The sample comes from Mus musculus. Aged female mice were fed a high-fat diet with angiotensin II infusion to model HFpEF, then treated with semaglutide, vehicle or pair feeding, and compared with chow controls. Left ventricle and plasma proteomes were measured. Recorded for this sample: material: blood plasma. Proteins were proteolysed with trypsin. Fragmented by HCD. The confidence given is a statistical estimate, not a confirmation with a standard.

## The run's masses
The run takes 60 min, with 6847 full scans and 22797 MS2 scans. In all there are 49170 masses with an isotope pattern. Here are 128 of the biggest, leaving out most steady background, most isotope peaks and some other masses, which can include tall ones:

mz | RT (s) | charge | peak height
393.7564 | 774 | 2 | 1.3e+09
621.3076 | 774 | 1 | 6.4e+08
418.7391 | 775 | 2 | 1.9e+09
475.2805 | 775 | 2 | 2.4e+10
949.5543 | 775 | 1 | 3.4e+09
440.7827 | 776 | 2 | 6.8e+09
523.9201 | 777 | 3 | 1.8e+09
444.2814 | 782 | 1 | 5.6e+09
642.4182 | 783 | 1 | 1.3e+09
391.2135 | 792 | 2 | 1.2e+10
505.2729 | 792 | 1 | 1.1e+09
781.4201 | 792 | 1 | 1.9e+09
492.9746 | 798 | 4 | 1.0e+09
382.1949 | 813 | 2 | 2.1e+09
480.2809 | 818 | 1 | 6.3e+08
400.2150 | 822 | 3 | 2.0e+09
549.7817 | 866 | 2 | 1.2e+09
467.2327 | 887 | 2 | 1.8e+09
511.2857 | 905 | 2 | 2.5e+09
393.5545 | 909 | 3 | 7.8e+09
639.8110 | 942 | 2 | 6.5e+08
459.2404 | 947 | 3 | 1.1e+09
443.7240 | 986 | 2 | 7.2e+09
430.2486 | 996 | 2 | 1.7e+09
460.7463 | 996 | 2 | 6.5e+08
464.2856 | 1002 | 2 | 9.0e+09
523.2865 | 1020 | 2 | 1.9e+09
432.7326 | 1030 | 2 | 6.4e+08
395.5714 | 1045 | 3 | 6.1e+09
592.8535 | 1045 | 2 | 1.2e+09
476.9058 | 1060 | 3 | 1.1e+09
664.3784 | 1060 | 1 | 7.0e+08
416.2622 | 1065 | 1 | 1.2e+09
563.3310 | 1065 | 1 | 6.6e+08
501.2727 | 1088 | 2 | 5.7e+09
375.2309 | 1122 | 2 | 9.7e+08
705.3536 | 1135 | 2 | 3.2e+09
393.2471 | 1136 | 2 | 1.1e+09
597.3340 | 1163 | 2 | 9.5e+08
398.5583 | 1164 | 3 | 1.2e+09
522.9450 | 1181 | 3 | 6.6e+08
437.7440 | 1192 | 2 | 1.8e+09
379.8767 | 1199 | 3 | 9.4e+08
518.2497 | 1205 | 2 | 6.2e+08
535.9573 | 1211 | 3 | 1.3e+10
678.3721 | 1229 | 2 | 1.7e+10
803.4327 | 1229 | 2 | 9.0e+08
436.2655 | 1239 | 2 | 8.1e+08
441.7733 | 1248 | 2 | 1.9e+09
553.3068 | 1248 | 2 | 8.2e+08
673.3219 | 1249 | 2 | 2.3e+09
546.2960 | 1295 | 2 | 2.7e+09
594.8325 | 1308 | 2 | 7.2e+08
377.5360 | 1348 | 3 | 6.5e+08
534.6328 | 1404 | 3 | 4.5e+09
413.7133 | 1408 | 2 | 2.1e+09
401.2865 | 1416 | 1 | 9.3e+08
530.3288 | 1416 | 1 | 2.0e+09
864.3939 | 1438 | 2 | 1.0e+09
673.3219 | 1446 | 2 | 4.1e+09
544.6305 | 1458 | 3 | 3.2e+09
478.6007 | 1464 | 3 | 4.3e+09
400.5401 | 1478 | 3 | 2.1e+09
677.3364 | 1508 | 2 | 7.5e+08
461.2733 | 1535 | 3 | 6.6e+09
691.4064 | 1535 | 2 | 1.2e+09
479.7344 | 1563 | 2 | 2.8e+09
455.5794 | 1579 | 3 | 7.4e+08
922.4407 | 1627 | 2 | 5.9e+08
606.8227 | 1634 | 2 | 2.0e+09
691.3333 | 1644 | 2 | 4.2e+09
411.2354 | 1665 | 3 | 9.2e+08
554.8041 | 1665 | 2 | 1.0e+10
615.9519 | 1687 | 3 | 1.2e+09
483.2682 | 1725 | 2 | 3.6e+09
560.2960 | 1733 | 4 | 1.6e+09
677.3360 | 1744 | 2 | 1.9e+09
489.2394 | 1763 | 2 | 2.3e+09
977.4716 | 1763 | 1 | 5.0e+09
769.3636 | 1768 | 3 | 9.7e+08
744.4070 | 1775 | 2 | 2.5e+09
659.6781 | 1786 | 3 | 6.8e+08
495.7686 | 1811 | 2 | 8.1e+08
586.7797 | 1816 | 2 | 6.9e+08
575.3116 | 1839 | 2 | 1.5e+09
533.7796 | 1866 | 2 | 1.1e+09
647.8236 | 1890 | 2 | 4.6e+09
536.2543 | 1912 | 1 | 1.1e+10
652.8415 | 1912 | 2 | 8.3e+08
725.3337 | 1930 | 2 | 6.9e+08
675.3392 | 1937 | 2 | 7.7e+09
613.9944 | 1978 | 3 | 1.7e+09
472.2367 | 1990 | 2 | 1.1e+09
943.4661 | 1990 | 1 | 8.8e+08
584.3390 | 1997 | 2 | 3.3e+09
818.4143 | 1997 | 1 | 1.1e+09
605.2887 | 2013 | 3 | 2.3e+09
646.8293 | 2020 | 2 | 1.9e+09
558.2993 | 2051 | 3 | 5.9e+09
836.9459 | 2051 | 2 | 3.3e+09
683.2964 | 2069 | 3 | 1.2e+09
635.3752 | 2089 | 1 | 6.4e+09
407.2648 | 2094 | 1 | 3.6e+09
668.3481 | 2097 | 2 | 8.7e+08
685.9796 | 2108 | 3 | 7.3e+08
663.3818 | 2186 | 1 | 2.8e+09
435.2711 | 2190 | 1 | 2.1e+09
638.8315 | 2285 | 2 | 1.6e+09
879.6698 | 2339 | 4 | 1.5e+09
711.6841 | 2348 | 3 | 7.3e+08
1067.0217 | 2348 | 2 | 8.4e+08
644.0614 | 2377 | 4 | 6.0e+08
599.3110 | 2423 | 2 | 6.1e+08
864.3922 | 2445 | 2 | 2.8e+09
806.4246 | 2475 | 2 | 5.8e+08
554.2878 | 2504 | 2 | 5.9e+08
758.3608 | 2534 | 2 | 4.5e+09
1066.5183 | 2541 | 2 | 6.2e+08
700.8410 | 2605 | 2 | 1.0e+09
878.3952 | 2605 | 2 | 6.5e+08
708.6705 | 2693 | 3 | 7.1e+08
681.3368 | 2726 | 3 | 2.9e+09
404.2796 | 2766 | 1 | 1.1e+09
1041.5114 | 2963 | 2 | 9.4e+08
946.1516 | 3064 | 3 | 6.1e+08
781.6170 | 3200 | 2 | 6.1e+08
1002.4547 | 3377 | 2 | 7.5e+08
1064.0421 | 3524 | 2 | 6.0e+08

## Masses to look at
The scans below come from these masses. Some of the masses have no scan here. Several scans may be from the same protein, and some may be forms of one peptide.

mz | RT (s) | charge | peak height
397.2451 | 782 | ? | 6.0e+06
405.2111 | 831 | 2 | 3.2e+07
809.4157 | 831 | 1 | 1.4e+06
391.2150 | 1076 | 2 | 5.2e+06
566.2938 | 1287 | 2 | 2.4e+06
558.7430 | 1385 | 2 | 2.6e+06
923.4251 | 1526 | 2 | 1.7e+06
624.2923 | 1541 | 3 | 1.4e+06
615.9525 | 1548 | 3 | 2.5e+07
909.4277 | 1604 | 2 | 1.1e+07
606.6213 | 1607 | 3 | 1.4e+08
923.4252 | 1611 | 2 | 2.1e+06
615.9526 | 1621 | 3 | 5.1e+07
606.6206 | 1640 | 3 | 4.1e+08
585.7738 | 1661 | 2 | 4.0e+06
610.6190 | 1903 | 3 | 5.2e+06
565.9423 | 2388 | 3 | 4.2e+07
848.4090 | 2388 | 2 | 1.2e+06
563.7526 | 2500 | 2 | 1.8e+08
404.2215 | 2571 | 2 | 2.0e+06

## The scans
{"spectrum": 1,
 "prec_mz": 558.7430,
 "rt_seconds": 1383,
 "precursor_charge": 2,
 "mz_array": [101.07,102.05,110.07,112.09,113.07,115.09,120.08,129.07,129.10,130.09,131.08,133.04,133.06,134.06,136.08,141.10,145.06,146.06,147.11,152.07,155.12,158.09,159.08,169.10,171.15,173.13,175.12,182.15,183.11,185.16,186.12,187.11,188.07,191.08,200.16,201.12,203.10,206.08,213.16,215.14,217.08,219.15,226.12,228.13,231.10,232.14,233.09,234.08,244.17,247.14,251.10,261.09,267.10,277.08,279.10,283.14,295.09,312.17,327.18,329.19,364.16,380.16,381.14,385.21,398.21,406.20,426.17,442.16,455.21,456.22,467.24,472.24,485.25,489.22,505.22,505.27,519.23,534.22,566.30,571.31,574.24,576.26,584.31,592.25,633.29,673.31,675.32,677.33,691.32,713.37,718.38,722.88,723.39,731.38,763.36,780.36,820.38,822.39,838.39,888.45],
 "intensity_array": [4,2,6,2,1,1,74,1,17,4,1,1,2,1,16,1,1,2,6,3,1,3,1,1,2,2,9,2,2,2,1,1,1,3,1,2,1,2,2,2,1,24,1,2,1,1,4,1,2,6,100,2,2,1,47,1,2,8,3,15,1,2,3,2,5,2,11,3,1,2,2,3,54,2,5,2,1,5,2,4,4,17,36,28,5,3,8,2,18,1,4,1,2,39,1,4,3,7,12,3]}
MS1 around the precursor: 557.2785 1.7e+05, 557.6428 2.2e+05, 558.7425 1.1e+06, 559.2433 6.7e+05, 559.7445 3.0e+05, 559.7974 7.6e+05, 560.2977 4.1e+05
What it could be: unassigned

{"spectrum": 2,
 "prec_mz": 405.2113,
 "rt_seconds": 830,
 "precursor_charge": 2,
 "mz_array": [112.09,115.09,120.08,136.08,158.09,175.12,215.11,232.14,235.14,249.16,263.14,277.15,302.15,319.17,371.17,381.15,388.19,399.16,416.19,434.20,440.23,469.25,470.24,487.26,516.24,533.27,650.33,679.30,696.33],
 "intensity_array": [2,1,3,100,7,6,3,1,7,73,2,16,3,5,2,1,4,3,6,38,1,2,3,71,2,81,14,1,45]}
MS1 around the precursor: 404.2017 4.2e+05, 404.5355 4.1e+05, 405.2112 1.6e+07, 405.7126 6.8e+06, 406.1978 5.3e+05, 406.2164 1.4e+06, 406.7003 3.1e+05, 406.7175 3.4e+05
What it could be: {"LYVS[Formyl]SGR": 0.90}
Source protein: Hemopexin (Hpx, Q91X72)
Explained peaks: {"imm(R-NH3)": 112.09, "imm(Y)": 136.08, "y1-NH3+": 158.09, "y1+": 175.12, "y2-NH3+": 215.11, "y2+": 232.14, "int(YV-CO)": 235.14, "a2+": 249.16, "int(YV)": 263.14, "b2+": 277.15, "y3-NH3+": 302.15, "y3+": 319.17, "y4-H2O+": 416.19, "y4+": 434.20, "y5-NH3+": 516.24, "y5+": 533.27, "y6-NH3+": 679.30, "y6+": 696.33}

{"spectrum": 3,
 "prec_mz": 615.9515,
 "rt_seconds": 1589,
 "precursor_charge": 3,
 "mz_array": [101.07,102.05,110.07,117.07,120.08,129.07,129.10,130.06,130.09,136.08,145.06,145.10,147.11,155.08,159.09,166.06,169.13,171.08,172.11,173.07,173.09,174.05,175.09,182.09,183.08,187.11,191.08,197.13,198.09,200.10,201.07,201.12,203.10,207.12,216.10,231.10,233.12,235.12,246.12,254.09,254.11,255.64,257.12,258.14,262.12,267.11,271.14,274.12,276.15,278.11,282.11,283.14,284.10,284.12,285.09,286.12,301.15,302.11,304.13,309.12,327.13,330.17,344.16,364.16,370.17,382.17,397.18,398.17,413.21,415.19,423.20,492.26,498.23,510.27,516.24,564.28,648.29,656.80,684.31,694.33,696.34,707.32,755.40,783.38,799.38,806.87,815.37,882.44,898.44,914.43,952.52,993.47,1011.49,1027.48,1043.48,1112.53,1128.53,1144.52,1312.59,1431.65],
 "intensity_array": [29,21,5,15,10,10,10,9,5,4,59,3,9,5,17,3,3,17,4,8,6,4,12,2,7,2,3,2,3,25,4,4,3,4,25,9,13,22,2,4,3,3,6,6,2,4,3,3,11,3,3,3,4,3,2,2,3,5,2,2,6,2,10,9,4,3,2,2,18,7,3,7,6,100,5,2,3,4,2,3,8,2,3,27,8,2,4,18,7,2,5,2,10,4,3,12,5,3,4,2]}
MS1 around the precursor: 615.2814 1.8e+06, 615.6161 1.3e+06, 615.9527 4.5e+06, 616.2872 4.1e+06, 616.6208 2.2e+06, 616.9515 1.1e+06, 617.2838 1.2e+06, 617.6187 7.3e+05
What it could be: {"SGAQATW[Dioxidation]TEVSWPHEK": 0.90}
Source protein: Hemopexin (Hpx, Q91X72)
Explained peaks: {"imm(Q)": 101.07, "imm(E)": 102.05, "imm(H)": 110.07, "a2+": 117.07, "int(GA)": 129.07, "y1-H2O+": 129.10, "y1-NH3+": 130.09, "b2+": 145.06, "int(AT-CO)": 145.10, "y1+": 147.11, "int(AT-H2O)": 155.08, "imm(W)": 159.09, "int(AQ-CO)": 172.11, "int(AT)": 173.09, "int(VS)": 187.11, "b3-H2O+": 198.09, "int(AQ)": 200.10, "int(TE-CO)": 203.10, "int(PH-CO)": 207.12, "b3+": 216.10, "int(TE)": 231.10, "int(PH)": 235.12, "int(SW-CO)": 246.12, "y4++": 255.64, "int(GAQ)": 257.12, "y2-H2O+": 258.14, "int(HE)": 267.11, "int(AQA)": 271.14, "int(SW)": 274.12, "y2+": 276.15, "int(QAT-H2O)": 283.14, "int(QAT)": 301.15, "b4-NH3+": 327.13, "int(TEV)": 330.17, "b4+": 344.16, "int(PHE)": 364.16, "b5-H2O+": 397.18, "b5-NH3+": 398.17, "y3+": 413.21, "b5+": 415.19, "y4-H2O+": 492.26, "b6-H2O+": 498.23, "y4+": 510.27, "b6+": 516.24, "y10-H2O++": 656.80, "y5+": 696.34, "y11-H2O++": 707.32, "y6+": 783.38, "y13-H2O++": 806.87, "y7+": 882.44, "y8-H2O+": 993.47, "y8+": 1011.49, "y9+": 1112.53, "y10-H2O+": 1312.59, "y11+": 1431.65}

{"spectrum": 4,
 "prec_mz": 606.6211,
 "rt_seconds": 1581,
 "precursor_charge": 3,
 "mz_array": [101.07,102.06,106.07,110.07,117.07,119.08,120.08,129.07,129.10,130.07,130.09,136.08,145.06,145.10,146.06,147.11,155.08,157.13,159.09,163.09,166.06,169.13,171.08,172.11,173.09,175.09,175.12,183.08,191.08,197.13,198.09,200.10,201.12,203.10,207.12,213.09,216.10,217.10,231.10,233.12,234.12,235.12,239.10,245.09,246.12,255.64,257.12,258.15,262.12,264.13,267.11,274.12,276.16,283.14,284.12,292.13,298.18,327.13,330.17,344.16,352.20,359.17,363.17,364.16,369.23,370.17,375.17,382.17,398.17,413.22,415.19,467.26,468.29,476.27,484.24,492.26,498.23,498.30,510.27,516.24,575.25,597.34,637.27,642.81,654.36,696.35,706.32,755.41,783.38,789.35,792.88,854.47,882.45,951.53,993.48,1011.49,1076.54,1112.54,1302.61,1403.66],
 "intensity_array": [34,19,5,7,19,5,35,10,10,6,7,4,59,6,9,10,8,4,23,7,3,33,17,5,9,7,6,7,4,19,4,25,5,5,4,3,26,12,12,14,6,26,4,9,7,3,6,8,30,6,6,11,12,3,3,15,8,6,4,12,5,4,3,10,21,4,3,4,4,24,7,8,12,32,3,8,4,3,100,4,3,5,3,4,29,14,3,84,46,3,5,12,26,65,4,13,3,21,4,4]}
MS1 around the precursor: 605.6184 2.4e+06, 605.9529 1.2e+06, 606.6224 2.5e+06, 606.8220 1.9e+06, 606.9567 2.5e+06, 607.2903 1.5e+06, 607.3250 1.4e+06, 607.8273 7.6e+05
Compared with scan 3, the neutral mass is about 27.99 Da lighter. Shared peaks include scan 3's y3+, y4+, y4++, y5+, y6+, y7+, y8+ and y9+. Moved by the same mass: scan 3's y11+ to 1403.66.
What it could be: {"SGAQATW[Trp->Kynurenin]TEVSWPHEK": 0.90}
Source protein: Hemopexin (Hpx, Q91X72)
Explained peaks: {"imm(Q)": 101.07, "imm(E)": 102.06, "imm(H)": 110.07, "a2+": 117.07, "y1-H2O+": 129.10, "y1-NH3+": 130.09, "b2+": 145.06, "y1+": 147.11, "imm(W)": 159.09, "b3-H2O+": 198.09, "b3+": 216.10, "y4++": 255.64, "int(GAQ)": 257.12, "y2-H2O+": 258.15, "y2+": 276.16, "b4-NH3+": 327.13, "int(TEV)": 330.17, "b4+": 344.16, "int(ATW[Trp->Kynurenin])": 363.17, "int(PHE)": 364.16, "b5-NH3+": 398.17, "y3+": 413.22, "b5+": 415.19, "y4-H2O+": 492.26, "b6-H2O+": 498.23, "y4+": 510.27, "b6+": 516.24, "y10-H2O++": 642.81, "y5+": 696.35, "b7+": 706.32, "y6+": 783.38, "b8-H2O+": 789.35, "y13-H2O++": 792.88, "y7+": 882.45, "y8-H2O+": 993.48, "y8+": 1011.49, "y9+": 1112.54, "y10+": 1302.61, "y11+": 1403.66}

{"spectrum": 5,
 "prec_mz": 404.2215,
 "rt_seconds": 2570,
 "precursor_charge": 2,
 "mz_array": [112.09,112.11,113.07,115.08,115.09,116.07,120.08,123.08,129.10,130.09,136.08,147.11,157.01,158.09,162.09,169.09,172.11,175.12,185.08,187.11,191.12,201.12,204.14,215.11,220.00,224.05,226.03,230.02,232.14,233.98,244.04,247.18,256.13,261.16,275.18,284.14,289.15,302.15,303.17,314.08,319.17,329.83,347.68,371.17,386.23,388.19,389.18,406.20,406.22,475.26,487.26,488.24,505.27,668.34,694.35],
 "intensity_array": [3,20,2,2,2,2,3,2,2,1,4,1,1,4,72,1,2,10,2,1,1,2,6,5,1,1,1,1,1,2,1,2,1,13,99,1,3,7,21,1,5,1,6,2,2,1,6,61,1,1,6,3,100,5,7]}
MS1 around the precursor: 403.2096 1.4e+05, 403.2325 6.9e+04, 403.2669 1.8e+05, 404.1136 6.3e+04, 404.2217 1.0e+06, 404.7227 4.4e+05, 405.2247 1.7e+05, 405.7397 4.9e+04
Relative to scan 2, the neutral mass is about 1.98 Da lighter. Shared peaks include scan 2's y1+, y2+ and y3+.
What it could be: {"[Delta:H(2)C(2)]-LYVSSGR": 0.80}
Source protein: Hemopexin (Hpx, Q91X72), if the peptide is right
Explained peaks: {"imm(R-NH3)": 112.09, "a1+": 112.11, "imm(Y)": 136.08, "y1-NH3+": 158.09, "y1+": 175.12, "int(VS)": 187.11, "y2-NH3+": 215.11, "y2+": 232.14, "a2+": 275.18, "y3-NH3+": 302.15, "b2+": 303.17, "y3+": 319.17, "y4-H2O+": 388.19, "y4-NH3+": 389.18, "y4+": 406.20, "y5-H2O+": 487.26, "y5-NH3+": 488.24, "y5+": 505.27, "y6+": 668.34}

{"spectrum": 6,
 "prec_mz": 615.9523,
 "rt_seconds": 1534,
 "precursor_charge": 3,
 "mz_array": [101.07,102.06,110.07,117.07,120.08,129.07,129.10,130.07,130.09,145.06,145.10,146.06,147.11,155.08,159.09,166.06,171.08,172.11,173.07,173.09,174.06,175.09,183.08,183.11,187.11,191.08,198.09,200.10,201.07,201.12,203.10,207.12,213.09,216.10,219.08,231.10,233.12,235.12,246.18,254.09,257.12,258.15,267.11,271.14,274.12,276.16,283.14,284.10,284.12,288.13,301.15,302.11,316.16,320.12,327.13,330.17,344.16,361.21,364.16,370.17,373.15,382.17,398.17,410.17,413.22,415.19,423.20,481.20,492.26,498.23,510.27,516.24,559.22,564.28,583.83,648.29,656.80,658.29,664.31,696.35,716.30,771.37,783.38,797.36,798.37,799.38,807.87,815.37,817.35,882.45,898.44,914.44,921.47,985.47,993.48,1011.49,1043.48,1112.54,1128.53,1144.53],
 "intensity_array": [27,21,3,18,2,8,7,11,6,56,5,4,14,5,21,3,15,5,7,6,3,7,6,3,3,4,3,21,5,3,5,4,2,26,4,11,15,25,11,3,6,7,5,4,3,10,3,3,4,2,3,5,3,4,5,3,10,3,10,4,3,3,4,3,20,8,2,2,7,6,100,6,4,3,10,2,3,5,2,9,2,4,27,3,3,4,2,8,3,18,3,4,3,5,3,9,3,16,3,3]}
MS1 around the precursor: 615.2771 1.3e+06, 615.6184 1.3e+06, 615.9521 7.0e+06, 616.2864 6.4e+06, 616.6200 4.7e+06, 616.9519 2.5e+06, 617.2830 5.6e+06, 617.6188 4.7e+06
Same precursor as scan 3. The peaks in common include scan 3's y2+, y3+, y4+, y5+, y6+, y7+, y8+ and y9+.
What it could be: {"SGAQATW[Dioxidation]TEVSWPHEK": 0.90}
Source protein: Hemopexin (Hpx, Q91X72)
Explained peaks: {"imm(Q)": 101.07, "imm(E)": 102.06, "imm(H)": 110.07, "a2+": 117.07, "int(GA)": 129.07, "y1-H2O+": 129.10, "y1-NH3+": 130.09, "b2+": 145.06, "int(AT-CO)": 145.10, "y1+": 147.11, "int(AT-H2O)": 155.08, "imm(W)": 159.09, "int(AQ-CO)": 172.11, "int(AT)": 173.09, "int(VS)": 187.11, "b3-H2O+": 198.09, "int(AQ)": 200.10, "int(TE-CO)": 203.10, "int(PH-CO)": 207.12, "int(TE-H2O)": 213.09, "b3+": 216.10, "int(TE)": 231.10, "int(PH)": 235.12, "int(GAQ)": 257.12, "y2-H2O+": 258.15, "int(HE)": 267.11, "int(AQA)": 271.14, "int(SW)": 274.12, "y2+": 276.16, "int(QAT-H2O)": 283.14, "int(QAT)": 301.15, "int(TW[Dioxidation]-H2O)": 302.11, "a4+": 316.16, "int(TW[Dioxidation])": 320.12, "b4-NH3+": 327.13, "int(TEV)": 330.17, "b4+": 344.16, "int(PHE)": 364.16, "b5-NH3+": 398.17, "y3+": 413.22, "b5+": 415.19, "y4-H2O+": 492.26, "b6-H2O+": 498.23, "y4+": 510.27, "b6+": 516.24, "y10-H2O++": 656.80, "y5+": 696.35, "b7-H2O+": 716.30, "y6+": 783.38, "b8-H2O+": 817.35, "y7+": 882.45, "y8-H2O+": 993.48, "y8+": 1011.49, "y9+": 1112.54}

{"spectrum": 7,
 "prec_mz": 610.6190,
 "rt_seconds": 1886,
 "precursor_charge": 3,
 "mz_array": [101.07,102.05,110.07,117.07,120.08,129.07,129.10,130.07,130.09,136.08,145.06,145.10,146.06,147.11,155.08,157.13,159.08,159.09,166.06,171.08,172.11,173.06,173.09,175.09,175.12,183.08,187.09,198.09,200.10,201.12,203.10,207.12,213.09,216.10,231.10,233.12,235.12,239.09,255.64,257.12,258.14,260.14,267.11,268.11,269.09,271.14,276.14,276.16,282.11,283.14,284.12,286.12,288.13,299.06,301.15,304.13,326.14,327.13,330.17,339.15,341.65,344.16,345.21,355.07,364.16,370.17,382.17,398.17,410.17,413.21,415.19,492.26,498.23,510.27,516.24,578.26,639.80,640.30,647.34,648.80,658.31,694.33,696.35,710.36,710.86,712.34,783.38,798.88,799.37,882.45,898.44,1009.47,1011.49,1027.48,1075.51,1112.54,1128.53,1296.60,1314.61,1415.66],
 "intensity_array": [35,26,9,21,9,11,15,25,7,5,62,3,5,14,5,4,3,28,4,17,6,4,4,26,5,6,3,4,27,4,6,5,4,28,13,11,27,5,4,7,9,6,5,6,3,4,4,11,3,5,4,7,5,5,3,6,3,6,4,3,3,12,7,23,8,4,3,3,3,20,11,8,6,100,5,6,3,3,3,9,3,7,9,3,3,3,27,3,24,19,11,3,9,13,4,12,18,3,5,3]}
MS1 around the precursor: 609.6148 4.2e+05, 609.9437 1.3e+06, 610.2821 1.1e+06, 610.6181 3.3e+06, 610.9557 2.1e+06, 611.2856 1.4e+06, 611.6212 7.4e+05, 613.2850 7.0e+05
Relative to scan 4, the neutral mass is about 11.99 Da heavier. Recurring here: that scan's b4+, b5+, b6+, y1+, y2+, y3+, y4+ and y4++. Shifted by that mass: that scan's y10+ to 1314.61, y11+ to 1415.66.
What it could be: {"SGAQATWTEVSW[Oxidation]PHEK": 0.60, "SGAQATW[Oxidation]TEVSWPHEK": 0.10}
Source protein: Hemopexin (Hpx, Q91X72), if the peptide is right
Explained peaks under the best match: {"imm(Q)": 101.07, "imm(E)": 102.05, "imm(H)": 110.07, "a2+": 117.07, "int(GA)": 129.07, "y1-H2O+": 129.10, "y1-NH3+": 130.09, "b2+": 145.06, "int(AT-CO)": 145.10, "y1+": 147.11, "int(AT-H2O)": 155.08, "imm(W)": 159.09, "int(AQ-CO)": 172.11, "int(AT)": 173.09, "b3-H2O+": 198.09, "int(AQ)": 200.10, "int(TE-CO)": 203.10, "int(PH-CO)": 207.12, "int(TE-H2O)": 213.09, "b3+": 216.10, "int(TE)": 231.10, "int(PH)": 235.12, "y4++": 255.64, "int(GAQ)": 257.12, "y2-H2O+": 258.14, "int(TW-CO)": 260.14, "int(HE)": 267.11, "int(AQA)": 271.14, "y2+": 276.16, "int(QAT-H2O)": 283.14, "int(TW)": 288.13, "int(QAT)": 301.15, "b4-H2O+": 326.14, "b4-NH3+": 327.13, "int(TEV)": 330.17, "b4+": 344.16, "int(PHE)": 364.16, "b5-NH3+": 398.17, "y3+": 413.21, "b5+": 415.19, "y4-H2O+": 492.26, "b6-H2O+": 498.23, "y4+": 510.27, "b6+": 516.24, "y10-H2O++": 648.80, "y5-H2O+": 694.33, "y5+": 712.34, "y13-H2O++": 798.88, "y6+": 799.37, "y7+": 898.44, "y8-H2O+": 1009.47, "y8+": 1027.48, "y9+": 1128.53, "y10-H2O+": 1296.60, "y10+": 1314.61, "y11+": 1415.66}

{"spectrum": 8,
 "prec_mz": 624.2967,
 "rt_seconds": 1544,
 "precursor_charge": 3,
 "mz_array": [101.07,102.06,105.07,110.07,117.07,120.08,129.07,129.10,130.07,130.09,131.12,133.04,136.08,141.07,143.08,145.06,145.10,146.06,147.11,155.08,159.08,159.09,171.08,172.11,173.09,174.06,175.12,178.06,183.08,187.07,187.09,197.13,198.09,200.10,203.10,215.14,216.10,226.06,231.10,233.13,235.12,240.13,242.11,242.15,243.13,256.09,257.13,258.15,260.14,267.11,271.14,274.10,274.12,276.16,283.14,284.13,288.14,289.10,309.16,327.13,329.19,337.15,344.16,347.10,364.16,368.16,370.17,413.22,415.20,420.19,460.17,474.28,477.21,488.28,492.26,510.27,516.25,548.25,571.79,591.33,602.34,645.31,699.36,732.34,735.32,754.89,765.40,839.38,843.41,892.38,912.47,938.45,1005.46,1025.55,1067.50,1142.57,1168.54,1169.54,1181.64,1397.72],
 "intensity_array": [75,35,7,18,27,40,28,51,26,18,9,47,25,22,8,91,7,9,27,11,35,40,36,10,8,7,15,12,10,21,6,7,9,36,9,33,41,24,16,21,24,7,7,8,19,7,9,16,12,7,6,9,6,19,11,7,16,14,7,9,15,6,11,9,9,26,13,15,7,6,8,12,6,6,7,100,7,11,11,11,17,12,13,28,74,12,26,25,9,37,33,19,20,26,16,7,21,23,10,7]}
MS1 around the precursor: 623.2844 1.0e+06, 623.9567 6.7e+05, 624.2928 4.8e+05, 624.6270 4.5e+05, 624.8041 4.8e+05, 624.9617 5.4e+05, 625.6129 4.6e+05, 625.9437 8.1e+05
Relative to scan 6, the neutral mass is about 25.03 Da heavier. The peaks in common include scan 6's b3+, b4+, b5+, b6+, y1+, y2+, y3+ and y4+.
What it could be: {"SGAQATWTE[Carbamidomethyl]VSWPHEK": 0.70}
Source protein: Hemopexin (Hpx, Q91X72), if the peptide is right
Explained peaks: {"imm(Q)": 101.07, "imm(E)": 102.06, "imm(H)": 110.07, "a2+": 117.07, "y1-H2O+": 129.10, "y1-NH3+": 130.09, "b2+": 145.06, "y1+": 147.11, "imm(W)": 159.09, "b3-H2O+": 198.09, "b3+": 216.10, "int(GAQ)": 257.13, "y2-H2O+": 258.15, "int(AQA)": 271.14, "y2+": 276.16, "b4-NH3+": 327.13, "b4+": 344.16, "int(PHE)": 364.16, "y3+": 413.22, "b5+": 415.20, "y4-H2O+": 492.26, "y4+": 510.27, "b6+": 516.25}

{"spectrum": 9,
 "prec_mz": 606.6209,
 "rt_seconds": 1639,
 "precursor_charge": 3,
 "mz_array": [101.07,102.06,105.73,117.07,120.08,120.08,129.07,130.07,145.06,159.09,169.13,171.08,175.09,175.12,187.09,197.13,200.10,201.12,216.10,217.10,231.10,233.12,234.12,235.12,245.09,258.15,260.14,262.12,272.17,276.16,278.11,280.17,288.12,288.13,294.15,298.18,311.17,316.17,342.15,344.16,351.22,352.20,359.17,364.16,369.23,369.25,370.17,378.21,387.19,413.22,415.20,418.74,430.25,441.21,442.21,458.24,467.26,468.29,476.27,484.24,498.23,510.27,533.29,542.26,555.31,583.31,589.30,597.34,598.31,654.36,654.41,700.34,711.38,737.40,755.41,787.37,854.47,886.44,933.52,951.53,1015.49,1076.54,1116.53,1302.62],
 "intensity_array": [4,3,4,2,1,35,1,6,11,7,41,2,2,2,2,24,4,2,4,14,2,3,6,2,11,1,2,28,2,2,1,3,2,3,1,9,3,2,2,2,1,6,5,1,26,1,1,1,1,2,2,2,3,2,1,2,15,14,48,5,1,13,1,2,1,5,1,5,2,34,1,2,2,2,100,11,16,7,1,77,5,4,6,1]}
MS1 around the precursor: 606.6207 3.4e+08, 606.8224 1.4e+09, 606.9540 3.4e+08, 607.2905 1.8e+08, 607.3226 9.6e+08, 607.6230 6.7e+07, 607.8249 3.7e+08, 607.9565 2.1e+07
What it could be: {"SGAQATWTEVSW[Trp->Kynurenin]PHEK": 0.40}
Source protein: Hemopexin (Hpx, Q91X72), if the peptide is right
Explained peaks: {"imm(Q)": 101.07, "imm(E)": 102.06, "a2+": 117.07, "b2+": 145.06, "imm(W)": 159.09, "b3+": 216.10, "y2-H2O+": 258.15, "y2+": 276.16, "b4+": 344.16, "y3+": 413.22, "b5+": 415.20, "b6-H2O+": 498.23, "y4+": 510.27, "y5+": 700.34, "y6+": 787.37, "y7+": 886.44, "y8+": 1015.49, "y9+": 1116.53, "y10+": 1302.62}

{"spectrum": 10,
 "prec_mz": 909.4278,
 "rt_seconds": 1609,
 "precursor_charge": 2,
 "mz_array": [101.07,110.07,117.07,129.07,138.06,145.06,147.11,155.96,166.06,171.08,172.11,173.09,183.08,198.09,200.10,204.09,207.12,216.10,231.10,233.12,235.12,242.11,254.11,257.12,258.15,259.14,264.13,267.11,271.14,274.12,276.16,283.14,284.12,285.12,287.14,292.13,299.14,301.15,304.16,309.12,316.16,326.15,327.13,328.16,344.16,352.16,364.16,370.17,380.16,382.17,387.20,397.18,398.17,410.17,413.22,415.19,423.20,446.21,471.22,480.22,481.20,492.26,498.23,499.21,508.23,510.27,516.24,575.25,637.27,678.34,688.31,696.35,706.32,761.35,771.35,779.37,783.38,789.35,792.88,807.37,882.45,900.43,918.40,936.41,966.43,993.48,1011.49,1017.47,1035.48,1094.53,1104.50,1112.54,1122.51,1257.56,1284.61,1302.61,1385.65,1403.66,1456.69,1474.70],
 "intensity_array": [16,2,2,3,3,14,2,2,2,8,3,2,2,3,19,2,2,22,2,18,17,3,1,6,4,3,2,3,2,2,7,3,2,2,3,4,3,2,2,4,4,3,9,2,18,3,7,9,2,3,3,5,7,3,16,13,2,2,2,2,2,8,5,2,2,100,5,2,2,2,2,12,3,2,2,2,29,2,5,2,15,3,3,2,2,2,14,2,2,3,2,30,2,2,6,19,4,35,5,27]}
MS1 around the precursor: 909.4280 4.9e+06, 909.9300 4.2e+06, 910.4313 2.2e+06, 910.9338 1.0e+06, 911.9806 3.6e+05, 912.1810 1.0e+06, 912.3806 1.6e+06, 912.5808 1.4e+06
The same neutral mass as scan 4, at another charge and at about the same time. Recurring here: scan 4's y4+, y5+, y6+, y7+, y8+, y9+, y10+ and y11+.
What it could be: {"SGAQATW[Trp->Kynurenin]TEVSWPHEK": 0.90}
Source protein: Hemopexin (Hpx, Q91X72)
Explained peaks: {"imm(Q)": 101.07, "imm(H)": 110.07, "a2+": 117.07, "int(GA)": 129.07, "b2+": 145.06, "y1+": 147.11, "int(AQ-CO)": 172.11, "int(AT)": 173.09, "b3-H2O+": 198.09, "int(AQ)": 200.10, "int(PH-CO)": 207.12, "b3+": 216.10, "int(TE)": 231.10, "int(PH)": 235.12, "int(GAQ)": 257.12, "y2-H2O+": 258.15, "int(TW[Trp->Kynurenin]-CO)": 264.13, "int(HE)": 267.11, "int(AQA)": 271.14, "int(SW)": 274.12, "y2+": 276.16, "int(QAT-H2O)": 283.14, "int(TW[Trp->Kynurenin])": 292.13, "int(QAT)": 301.15, "a4+": 316.16, "b4-H2O+": 326.15, "b4-NH3+": 327.13, "int(GAQA)": 328.16, "b4+": 344.16, "int(PHE)": 364.16, "a5+": 387.20, "b5-H2O+": 397.18, "b5-NH3+": 398.17, "y3+": 413.22, "b5+": 415.19, "y4-H2O+": 492.26, "b6-H2O+": 498.23, "b6-NH3+": 499.21, "int(SWPH)": 508.23, "y4+": 510.27, "b6+": 516.24, "y5-H2O+": 678.34, "b7-H2O+": 688.31, "y5+": 696.35, "b7+": 706.32, "a8+": 779.37, "y6+": 783.38, "b8-H2O+": 789.35, "y13-H2O++": 792.88, "b8+": 807.37, "y7+": 882.45, "prec-H2O++": 900.43, "b9-H2O+": 918.40, "b9+": 936.41, "y8-H2O+": 993.48, "y8+": 1011.49, "b10-H2O+": 1017.47, "b10+": 1035.48, "y9-H2O+": 1094.53, "b11-H2O+": 1104.50, "y9+": 1112.54, "b11+": 1122.51, "y10-H2O+": 1284.61, "y10+": 1302.61, "y11-H2O+": 1385.65, "y11+": 1403.66, "y12-H2O+": 1456.69, "y12+": 1474.70}

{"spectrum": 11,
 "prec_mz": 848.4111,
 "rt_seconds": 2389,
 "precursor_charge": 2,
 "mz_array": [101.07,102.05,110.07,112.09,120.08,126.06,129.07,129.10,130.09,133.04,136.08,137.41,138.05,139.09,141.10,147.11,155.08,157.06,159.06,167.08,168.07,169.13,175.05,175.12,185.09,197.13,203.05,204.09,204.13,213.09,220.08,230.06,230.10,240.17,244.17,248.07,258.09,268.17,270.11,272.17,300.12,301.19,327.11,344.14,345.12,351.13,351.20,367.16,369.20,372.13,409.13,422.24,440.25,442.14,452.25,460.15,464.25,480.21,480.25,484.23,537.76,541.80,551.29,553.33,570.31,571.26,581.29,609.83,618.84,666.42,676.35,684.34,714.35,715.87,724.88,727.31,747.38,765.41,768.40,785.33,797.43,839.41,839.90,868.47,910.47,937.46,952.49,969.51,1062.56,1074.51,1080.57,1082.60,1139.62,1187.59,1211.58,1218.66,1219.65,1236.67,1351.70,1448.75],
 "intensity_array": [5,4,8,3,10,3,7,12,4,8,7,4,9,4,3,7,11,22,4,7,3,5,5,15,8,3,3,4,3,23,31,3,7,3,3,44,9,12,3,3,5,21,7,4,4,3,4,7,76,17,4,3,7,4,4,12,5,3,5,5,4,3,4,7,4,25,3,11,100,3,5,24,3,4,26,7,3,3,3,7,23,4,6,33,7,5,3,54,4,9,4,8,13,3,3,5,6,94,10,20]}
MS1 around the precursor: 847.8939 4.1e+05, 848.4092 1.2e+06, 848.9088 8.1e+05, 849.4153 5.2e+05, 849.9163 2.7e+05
What it could be: {"C[Carbamidomethyl]SPDPGLTALLSDH[Carbamidomethyl]R": 0.90}
Source protein: Hemopexin (Hpx, Q91X72)
Explained peaks: {"imm(H)": 110.07, "imm(R-NH3)": 112.09, "a1+": 133.04, "int(PG)": 155.08, "int(SP-H2O)": 167.08, "y1+": 175.12, "int(SP)": 185.09, "int(PD)": 213.09, "a2+": 220.08, "b2-H2O+": 230.06, "b2+": 248.07, "int(PGL)": 268.17, "int(DPG)": 270.11, "int(SPD)": 300.12, "b3-H2O+": 327.11, "b3+": 345.12, "int(PDPG)": 367.16, "y2+": 369.20, "int(PGLTA)": 440.25, "b4-H2O+": 442.14, "b4+": 460.15, "int(PDPGL)": 480.25, "y3+": 484.23, "y9++": 541.80, "int(PGLTAL)": 553.33, "y10++": 570.31, "y4+": 571.26, "int(PDPGLT)": 581.29, "y11-H2O++": 609.83, "y11++": 618.84, "y12++": 676.35, "y5+": 684.34, "y13-H2O++": 715.87, "y13++": 724.88, "b7+": 727.31, "y14++": 768.40, "y6+": 797.43, "prec-H2O++": 839.41, "prec-NH3++": 839.90, "y7+": 868.47, "y8-NH3+": 952.49, "y8+": 969.51, "y9+": 1082.60, "y10+": 1139.62, "y11-H2O+": 1218.66, "y11-NH3+": 1219.65, "y11+": 1236.67, "y12+": 1351.70, "y13+": 1448.75}

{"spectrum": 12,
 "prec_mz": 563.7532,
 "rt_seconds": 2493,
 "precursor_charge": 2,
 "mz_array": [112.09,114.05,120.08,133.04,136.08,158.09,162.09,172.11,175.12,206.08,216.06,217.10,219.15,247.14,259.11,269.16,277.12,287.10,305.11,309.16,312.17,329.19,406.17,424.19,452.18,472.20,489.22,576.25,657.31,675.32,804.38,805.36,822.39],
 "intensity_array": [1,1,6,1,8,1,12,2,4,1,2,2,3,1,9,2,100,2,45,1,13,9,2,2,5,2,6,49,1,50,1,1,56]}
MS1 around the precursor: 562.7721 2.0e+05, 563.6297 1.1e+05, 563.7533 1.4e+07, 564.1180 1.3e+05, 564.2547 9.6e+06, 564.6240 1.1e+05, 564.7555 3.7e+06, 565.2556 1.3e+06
What it could be: {"[Delta:H(2)C(2)]-DYFVSC[Carbamidomethyl]PGR": 0.75}
Source protein: Hemopexin (Hpx, Q91X72), if the peptide is right
Explained peaks: {"imm(R-NH3)": 112.09, "a1+": 114.05, "imm(F)": 120.08, "imm(C(cam))": 133.04, "imm(Y)": 136.08, "y1-NH3+": 158.09, "y1+": 175.12, "int(FV-CO)": 219.15, "int(FV)": 247.14, "a2+": 277.12, "b2-H2O+": 287.10, "b2+": 305.11, "y3-NH3+": 312.17, "y3+": 329.19, "a3+": 424.19, "b3+": 452.18, "y4-NH3+": 472.20, "y4+": 489.22, "y5+": 576.25, "y6-H2O+": 657.31, "y6+": 675.32, "y7-H2O+": 804.38, "y7-NH3+": 805.36, "y7+": 822.39}

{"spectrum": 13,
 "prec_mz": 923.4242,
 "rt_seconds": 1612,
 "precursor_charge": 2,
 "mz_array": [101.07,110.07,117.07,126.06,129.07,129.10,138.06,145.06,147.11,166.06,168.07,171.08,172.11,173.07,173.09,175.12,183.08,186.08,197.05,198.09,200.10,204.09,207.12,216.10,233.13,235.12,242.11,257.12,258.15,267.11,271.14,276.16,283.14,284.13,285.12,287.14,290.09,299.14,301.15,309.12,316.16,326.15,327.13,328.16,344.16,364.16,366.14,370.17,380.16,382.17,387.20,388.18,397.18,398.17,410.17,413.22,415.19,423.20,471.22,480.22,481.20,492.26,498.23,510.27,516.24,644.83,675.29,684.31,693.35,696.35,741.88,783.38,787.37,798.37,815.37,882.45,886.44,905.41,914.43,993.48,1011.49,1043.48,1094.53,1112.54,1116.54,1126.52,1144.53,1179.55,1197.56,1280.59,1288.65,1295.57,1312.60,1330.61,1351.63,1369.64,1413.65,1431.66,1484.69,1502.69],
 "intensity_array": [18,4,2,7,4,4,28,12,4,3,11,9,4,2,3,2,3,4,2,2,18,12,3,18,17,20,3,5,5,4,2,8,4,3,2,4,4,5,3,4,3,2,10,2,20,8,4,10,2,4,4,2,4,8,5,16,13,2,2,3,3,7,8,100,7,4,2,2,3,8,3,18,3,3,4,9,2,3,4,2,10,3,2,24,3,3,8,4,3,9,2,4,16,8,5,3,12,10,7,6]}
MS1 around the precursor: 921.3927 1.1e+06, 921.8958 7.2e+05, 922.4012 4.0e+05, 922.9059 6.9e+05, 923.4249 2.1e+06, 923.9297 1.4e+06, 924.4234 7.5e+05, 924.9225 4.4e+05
What it could be: unidentified

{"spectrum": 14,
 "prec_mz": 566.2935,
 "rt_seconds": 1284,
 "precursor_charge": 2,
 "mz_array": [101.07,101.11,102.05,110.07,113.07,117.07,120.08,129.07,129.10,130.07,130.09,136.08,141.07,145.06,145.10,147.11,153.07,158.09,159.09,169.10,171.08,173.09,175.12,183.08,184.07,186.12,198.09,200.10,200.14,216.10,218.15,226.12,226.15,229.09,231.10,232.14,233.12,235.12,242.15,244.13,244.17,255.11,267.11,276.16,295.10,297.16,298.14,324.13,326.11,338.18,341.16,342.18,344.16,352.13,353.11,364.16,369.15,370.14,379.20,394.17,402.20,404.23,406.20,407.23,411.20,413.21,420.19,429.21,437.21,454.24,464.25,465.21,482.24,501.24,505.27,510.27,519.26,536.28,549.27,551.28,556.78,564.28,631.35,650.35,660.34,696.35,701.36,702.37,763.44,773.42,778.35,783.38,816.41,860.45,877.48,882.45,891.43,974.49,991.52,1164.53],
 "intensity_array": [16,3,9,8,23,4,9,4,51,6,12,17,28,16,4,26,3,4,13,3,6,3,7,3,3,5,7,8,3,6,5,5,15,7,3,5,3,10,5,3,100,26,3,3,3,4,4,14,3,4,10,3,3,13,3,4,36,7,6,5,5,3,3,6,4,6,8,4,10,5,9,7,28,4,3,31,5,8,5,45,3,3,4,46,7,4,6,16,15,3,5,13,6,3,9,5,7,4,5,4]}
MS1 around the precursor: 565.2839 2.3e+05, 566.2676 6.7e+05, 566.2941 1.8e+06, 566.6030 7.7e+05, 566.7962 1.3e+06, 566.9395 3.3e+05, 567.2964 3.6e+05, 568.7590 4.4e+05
What it could be: {"[Delta:H(2)C(2)]-GGNNLVSGYPK": 0.85}
Source protein: Hemopexin (Hpx, Q91X72)
Explained peaks: {"imm(K)": 101.11, "a2+": 113.07, "int(SG-CO)": 117.07, "y1-H2O+": 129.10, "y1-NH3+": 130.09, "imm(Y)": 136.08, "b2+": 141.07, "int(SG)": 145.06, "y1+": 147.11, "int(VSG-H2O)": 226.12, "y2-H2O+": 226.15, "int(NN)": 229.09, "int(VSG)": 244.13, "y2+": 244.17, "b3+": 255.11, "a4+": 341.16, "int(NNL)": 342.18, "b4-NH3+": 352.13, "b4+": 369.15, "y3+": 407.23, "a5+": 454.24, "y4+": 464.25, "b5-NH3+": 465.21, "b5+": 482.24, "y5+": 551.28, "b6-NH3+": 564.28, "y6+": 650.35, "y7+": 763.44, "y8-NH3+": 860.45, "y8+": 877.48, "y9-NH3+": 974.49, "y9+": 991.52}

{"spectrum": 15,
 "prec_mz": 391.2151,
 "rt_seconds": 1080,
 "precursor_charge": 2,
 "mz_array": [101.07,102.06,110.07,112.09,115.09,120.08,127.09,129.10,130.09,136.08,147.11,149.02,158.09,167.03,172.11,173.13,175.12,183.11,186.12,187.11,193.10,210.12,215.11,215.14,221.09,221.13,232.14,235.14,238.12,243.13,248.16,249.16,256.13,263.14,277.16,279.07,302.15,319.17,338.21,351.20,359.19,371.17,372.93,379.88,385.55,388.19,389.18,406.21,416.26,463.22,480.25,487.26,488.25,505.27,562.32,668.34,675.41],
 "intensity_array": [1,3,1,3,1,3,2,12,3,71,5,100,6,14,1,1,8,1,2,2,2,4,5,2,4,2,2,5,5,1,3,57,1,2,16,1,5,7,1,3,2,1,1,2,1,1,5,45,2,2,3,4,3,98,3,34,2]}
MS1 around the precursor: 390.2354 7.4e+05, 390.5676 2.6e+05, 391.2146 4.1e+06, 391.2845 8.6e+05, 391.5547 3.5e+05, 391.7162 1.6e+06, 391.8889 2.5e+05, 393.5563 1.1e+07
Relative to scan 2, this peptide measures about 27.99 Da lighter. The peaks in common include scan 2's b2+, y1+, y2+ and y3+. Moved by the same mass: that scan's y4+ to 406.21, y5+ to 505.27, y6+ to 668.34.
What it could be: {"LYVSSGR": 0.98}
Source protein: Hemopexin (Hpx, Q91X72)
Explained peaks: {"imm(R-NH3)": 112.09, "imm(Y)": 136.08, "y1-NH3+": 158.09, "y1+": 175.12, "int(VS)": 187.11, "y2-NH3+": 215.11, "y2+": 232.14, "int(YV-CO)": 235.14, "a2+": 249.16, "int(YV)": 263.14, "b2+": 277.16, "y3-NH3+": 302.15, "y3+": 319.17, "y4-H2O+": 388.19, "y4-NH3+": 389.18, "y4+": 406.21, "y5-H2O+": 487.26, "y5-NH3+": 488.25, "y5+": 505.27, "y6+": 668.34}

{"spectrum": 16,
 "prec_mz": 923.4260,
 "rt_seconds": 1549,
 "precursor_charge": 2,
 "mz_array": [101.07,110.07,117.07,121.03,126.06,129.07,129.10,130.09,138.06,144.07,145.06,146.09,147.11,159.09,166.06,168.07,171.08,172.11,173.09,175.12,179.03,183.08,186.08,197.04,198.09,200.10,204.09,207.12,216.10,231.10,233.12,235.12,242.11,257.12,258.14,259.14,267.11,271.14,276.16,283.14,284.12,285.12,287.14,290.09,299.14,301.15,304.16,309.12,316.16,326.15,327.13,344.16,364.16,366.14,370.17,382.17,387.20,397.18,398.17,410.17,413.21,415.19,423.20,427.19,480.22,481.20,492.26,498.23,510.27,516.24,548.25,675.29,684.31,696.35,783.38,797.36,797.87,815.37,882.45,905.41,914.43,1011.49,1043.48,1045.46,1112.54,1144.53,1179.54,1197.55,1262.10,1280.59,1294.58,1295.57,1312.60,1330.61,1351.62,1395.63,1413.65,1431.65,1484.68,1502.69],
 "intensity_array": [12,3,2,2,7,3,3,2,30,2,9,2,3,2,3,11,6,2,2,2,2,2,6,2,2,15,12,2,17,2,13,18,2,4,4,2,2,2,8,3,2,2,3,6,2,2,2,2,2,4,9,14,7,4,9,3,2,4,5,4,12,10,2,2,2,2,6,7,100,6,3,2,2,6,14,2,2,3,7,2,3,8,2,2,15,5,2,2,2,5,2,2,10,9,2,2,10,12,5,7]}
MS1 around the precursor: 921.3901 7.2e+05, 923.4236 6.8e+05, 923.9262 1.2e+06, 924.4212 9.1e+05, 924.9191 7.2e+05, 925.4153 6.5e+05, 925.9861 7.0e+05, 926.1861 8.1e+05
Same neutral mass as scan 6, at another charge and at about the same time. The peaks in common include scan 6's y2+, y3+, y4+, y5+, y6+, y7+, y8+ and y9+.
What it could be: {"SGAQATW[Dioxidation]TEVSWPHEK": 0.75}
Source protein: Hemopexin (Hpx, Q91X72), if the peptide is right
Explained peaks: {"imm(Q)": 101.07, "imm(H)": 110.07, "a2+": 117.07, "int(GA)": 129.07, "y1-H2O+": 129.10, "y1-NH3+": 130.09, "b2+": 145.06, "y1+": 147.11, "imm(W)": 159.09, "int(AQ-CO)": 172.11, "int(AT)": 173.09, "b3-H2O+": 198.09, "int(AQ)": 200.10, "int(PH-CO)": 207.12, "b3+": 216.10, "int(TE)": 231.10, "int(PH)": 235.12, "int(GAQ)": 257.12, "y2-H2O+": 258.14, "int(HE)": 267.11, "int(AQA)": 271.14, "y2+": 276.16, "int(QAT-H2O)": 283.14, "int(QAT)": 301.15, "a4+": 316.16, "b4-H2O+": 326.15, "b4-NH3+": 327.13, "b4+": 344.16, "int(PHE)": 364.16, "a5+": 387.20, "b5-H2O+": 397.18, "b5-NH3+": 398.17, "y3+": 413.21, "b5+": 415.19, "y4-H2O+": 492.26, "b6-H2O+": 498.23, "y4+": 510.27, "b6+": 516.24, "y5+": 696.35, "y6+": 783.38, "y7+": 882.45, "y8+": 1011.49, "b10-H2O+": 1045.46, "y9+": 1112.54, "y10-H2O+": 1312.60, "y10+": 1330.61, "y11-H2O+": 1413.65, "y11+": 1431.65, "y12-H2O+": 1484.68, "y12+": 1502.69}

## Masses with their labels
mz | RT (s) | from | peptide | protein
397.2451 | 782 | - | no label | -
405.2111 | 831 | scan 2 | LYVS[Formyl]SGR | Hpx
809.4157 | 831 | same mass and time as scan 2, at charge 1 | LYVS[Formyl]SGR | Hpx
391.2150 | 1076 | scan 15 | LYVSSGR | Hpx
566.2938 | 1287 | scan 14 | [Delta:H(2)C(2)]-GGNNLVSGYPK | Hpx
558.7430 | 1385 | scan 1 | no label | -
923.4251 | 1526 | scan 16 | SGAQATW[Dioxidation]TEVSWPHEK (uncertain) | Hpx, if the peptide is right
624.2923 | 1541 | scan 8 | SGAQATWTE[Carbamidomethyl]VSWPHEK (uncertain) | Hpx, if the peptide is right
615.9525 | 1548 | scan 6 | SGAQATW[Dioxidation]TEVSWPHEK | Hpx
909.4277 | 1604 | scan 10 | SGAQATW[Trp->Kynurenin]TEVSWPHEK | Hpx
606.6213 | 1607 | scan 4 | SGAQATW[Trp->Kynurenin]TEVSWPHEK | Hpx
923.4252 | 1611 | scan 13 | no label | -
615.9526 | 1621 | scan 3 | SGAQATW[Dioxidation]TEVSWPHEK | Hpx
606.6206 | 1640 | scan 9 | SGAQATWTEVSW[Trp->Kynurenin]PHEK (only a guess) | Hpx, if the peptide is right
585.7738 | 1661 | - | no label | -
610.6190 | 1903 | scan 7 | SGAQATWTEVSW[Oxidation]PHEK (uncertain) | Hpx, if the peptide is right
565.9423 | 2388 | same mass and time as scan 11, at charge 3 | C[Carbamidomethyl]SPDPGLTALLSDH[Carbamidomethyl]R | Hpx
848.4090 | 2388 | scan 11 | C[Carbamidomethyl]SPDPGLTALLSDH[Carbamidomethyl]R | Hpx
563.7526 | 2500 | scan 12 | [Delta:H(2)C(2)]-DYFVSC[Carbamidomethyl]PGR (uncertain) | Hpx, if the peptide is right
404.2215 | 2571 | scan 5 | [Delta:H(2)C(2)]-LYVSSGR (uncertain) | Hpx, if the peptide is right

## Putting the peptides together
- Scans 2, 3, 4, 6, 10, 11, 14 and 15: 4 peptides of Hemopexin (Hpx, Q91X72). These scans cover residues 255-269, 331-341, 370-376 and 385-400 of its 460 residues. Scans 5, 7, 8, 9, 12 and 16 may belong here too.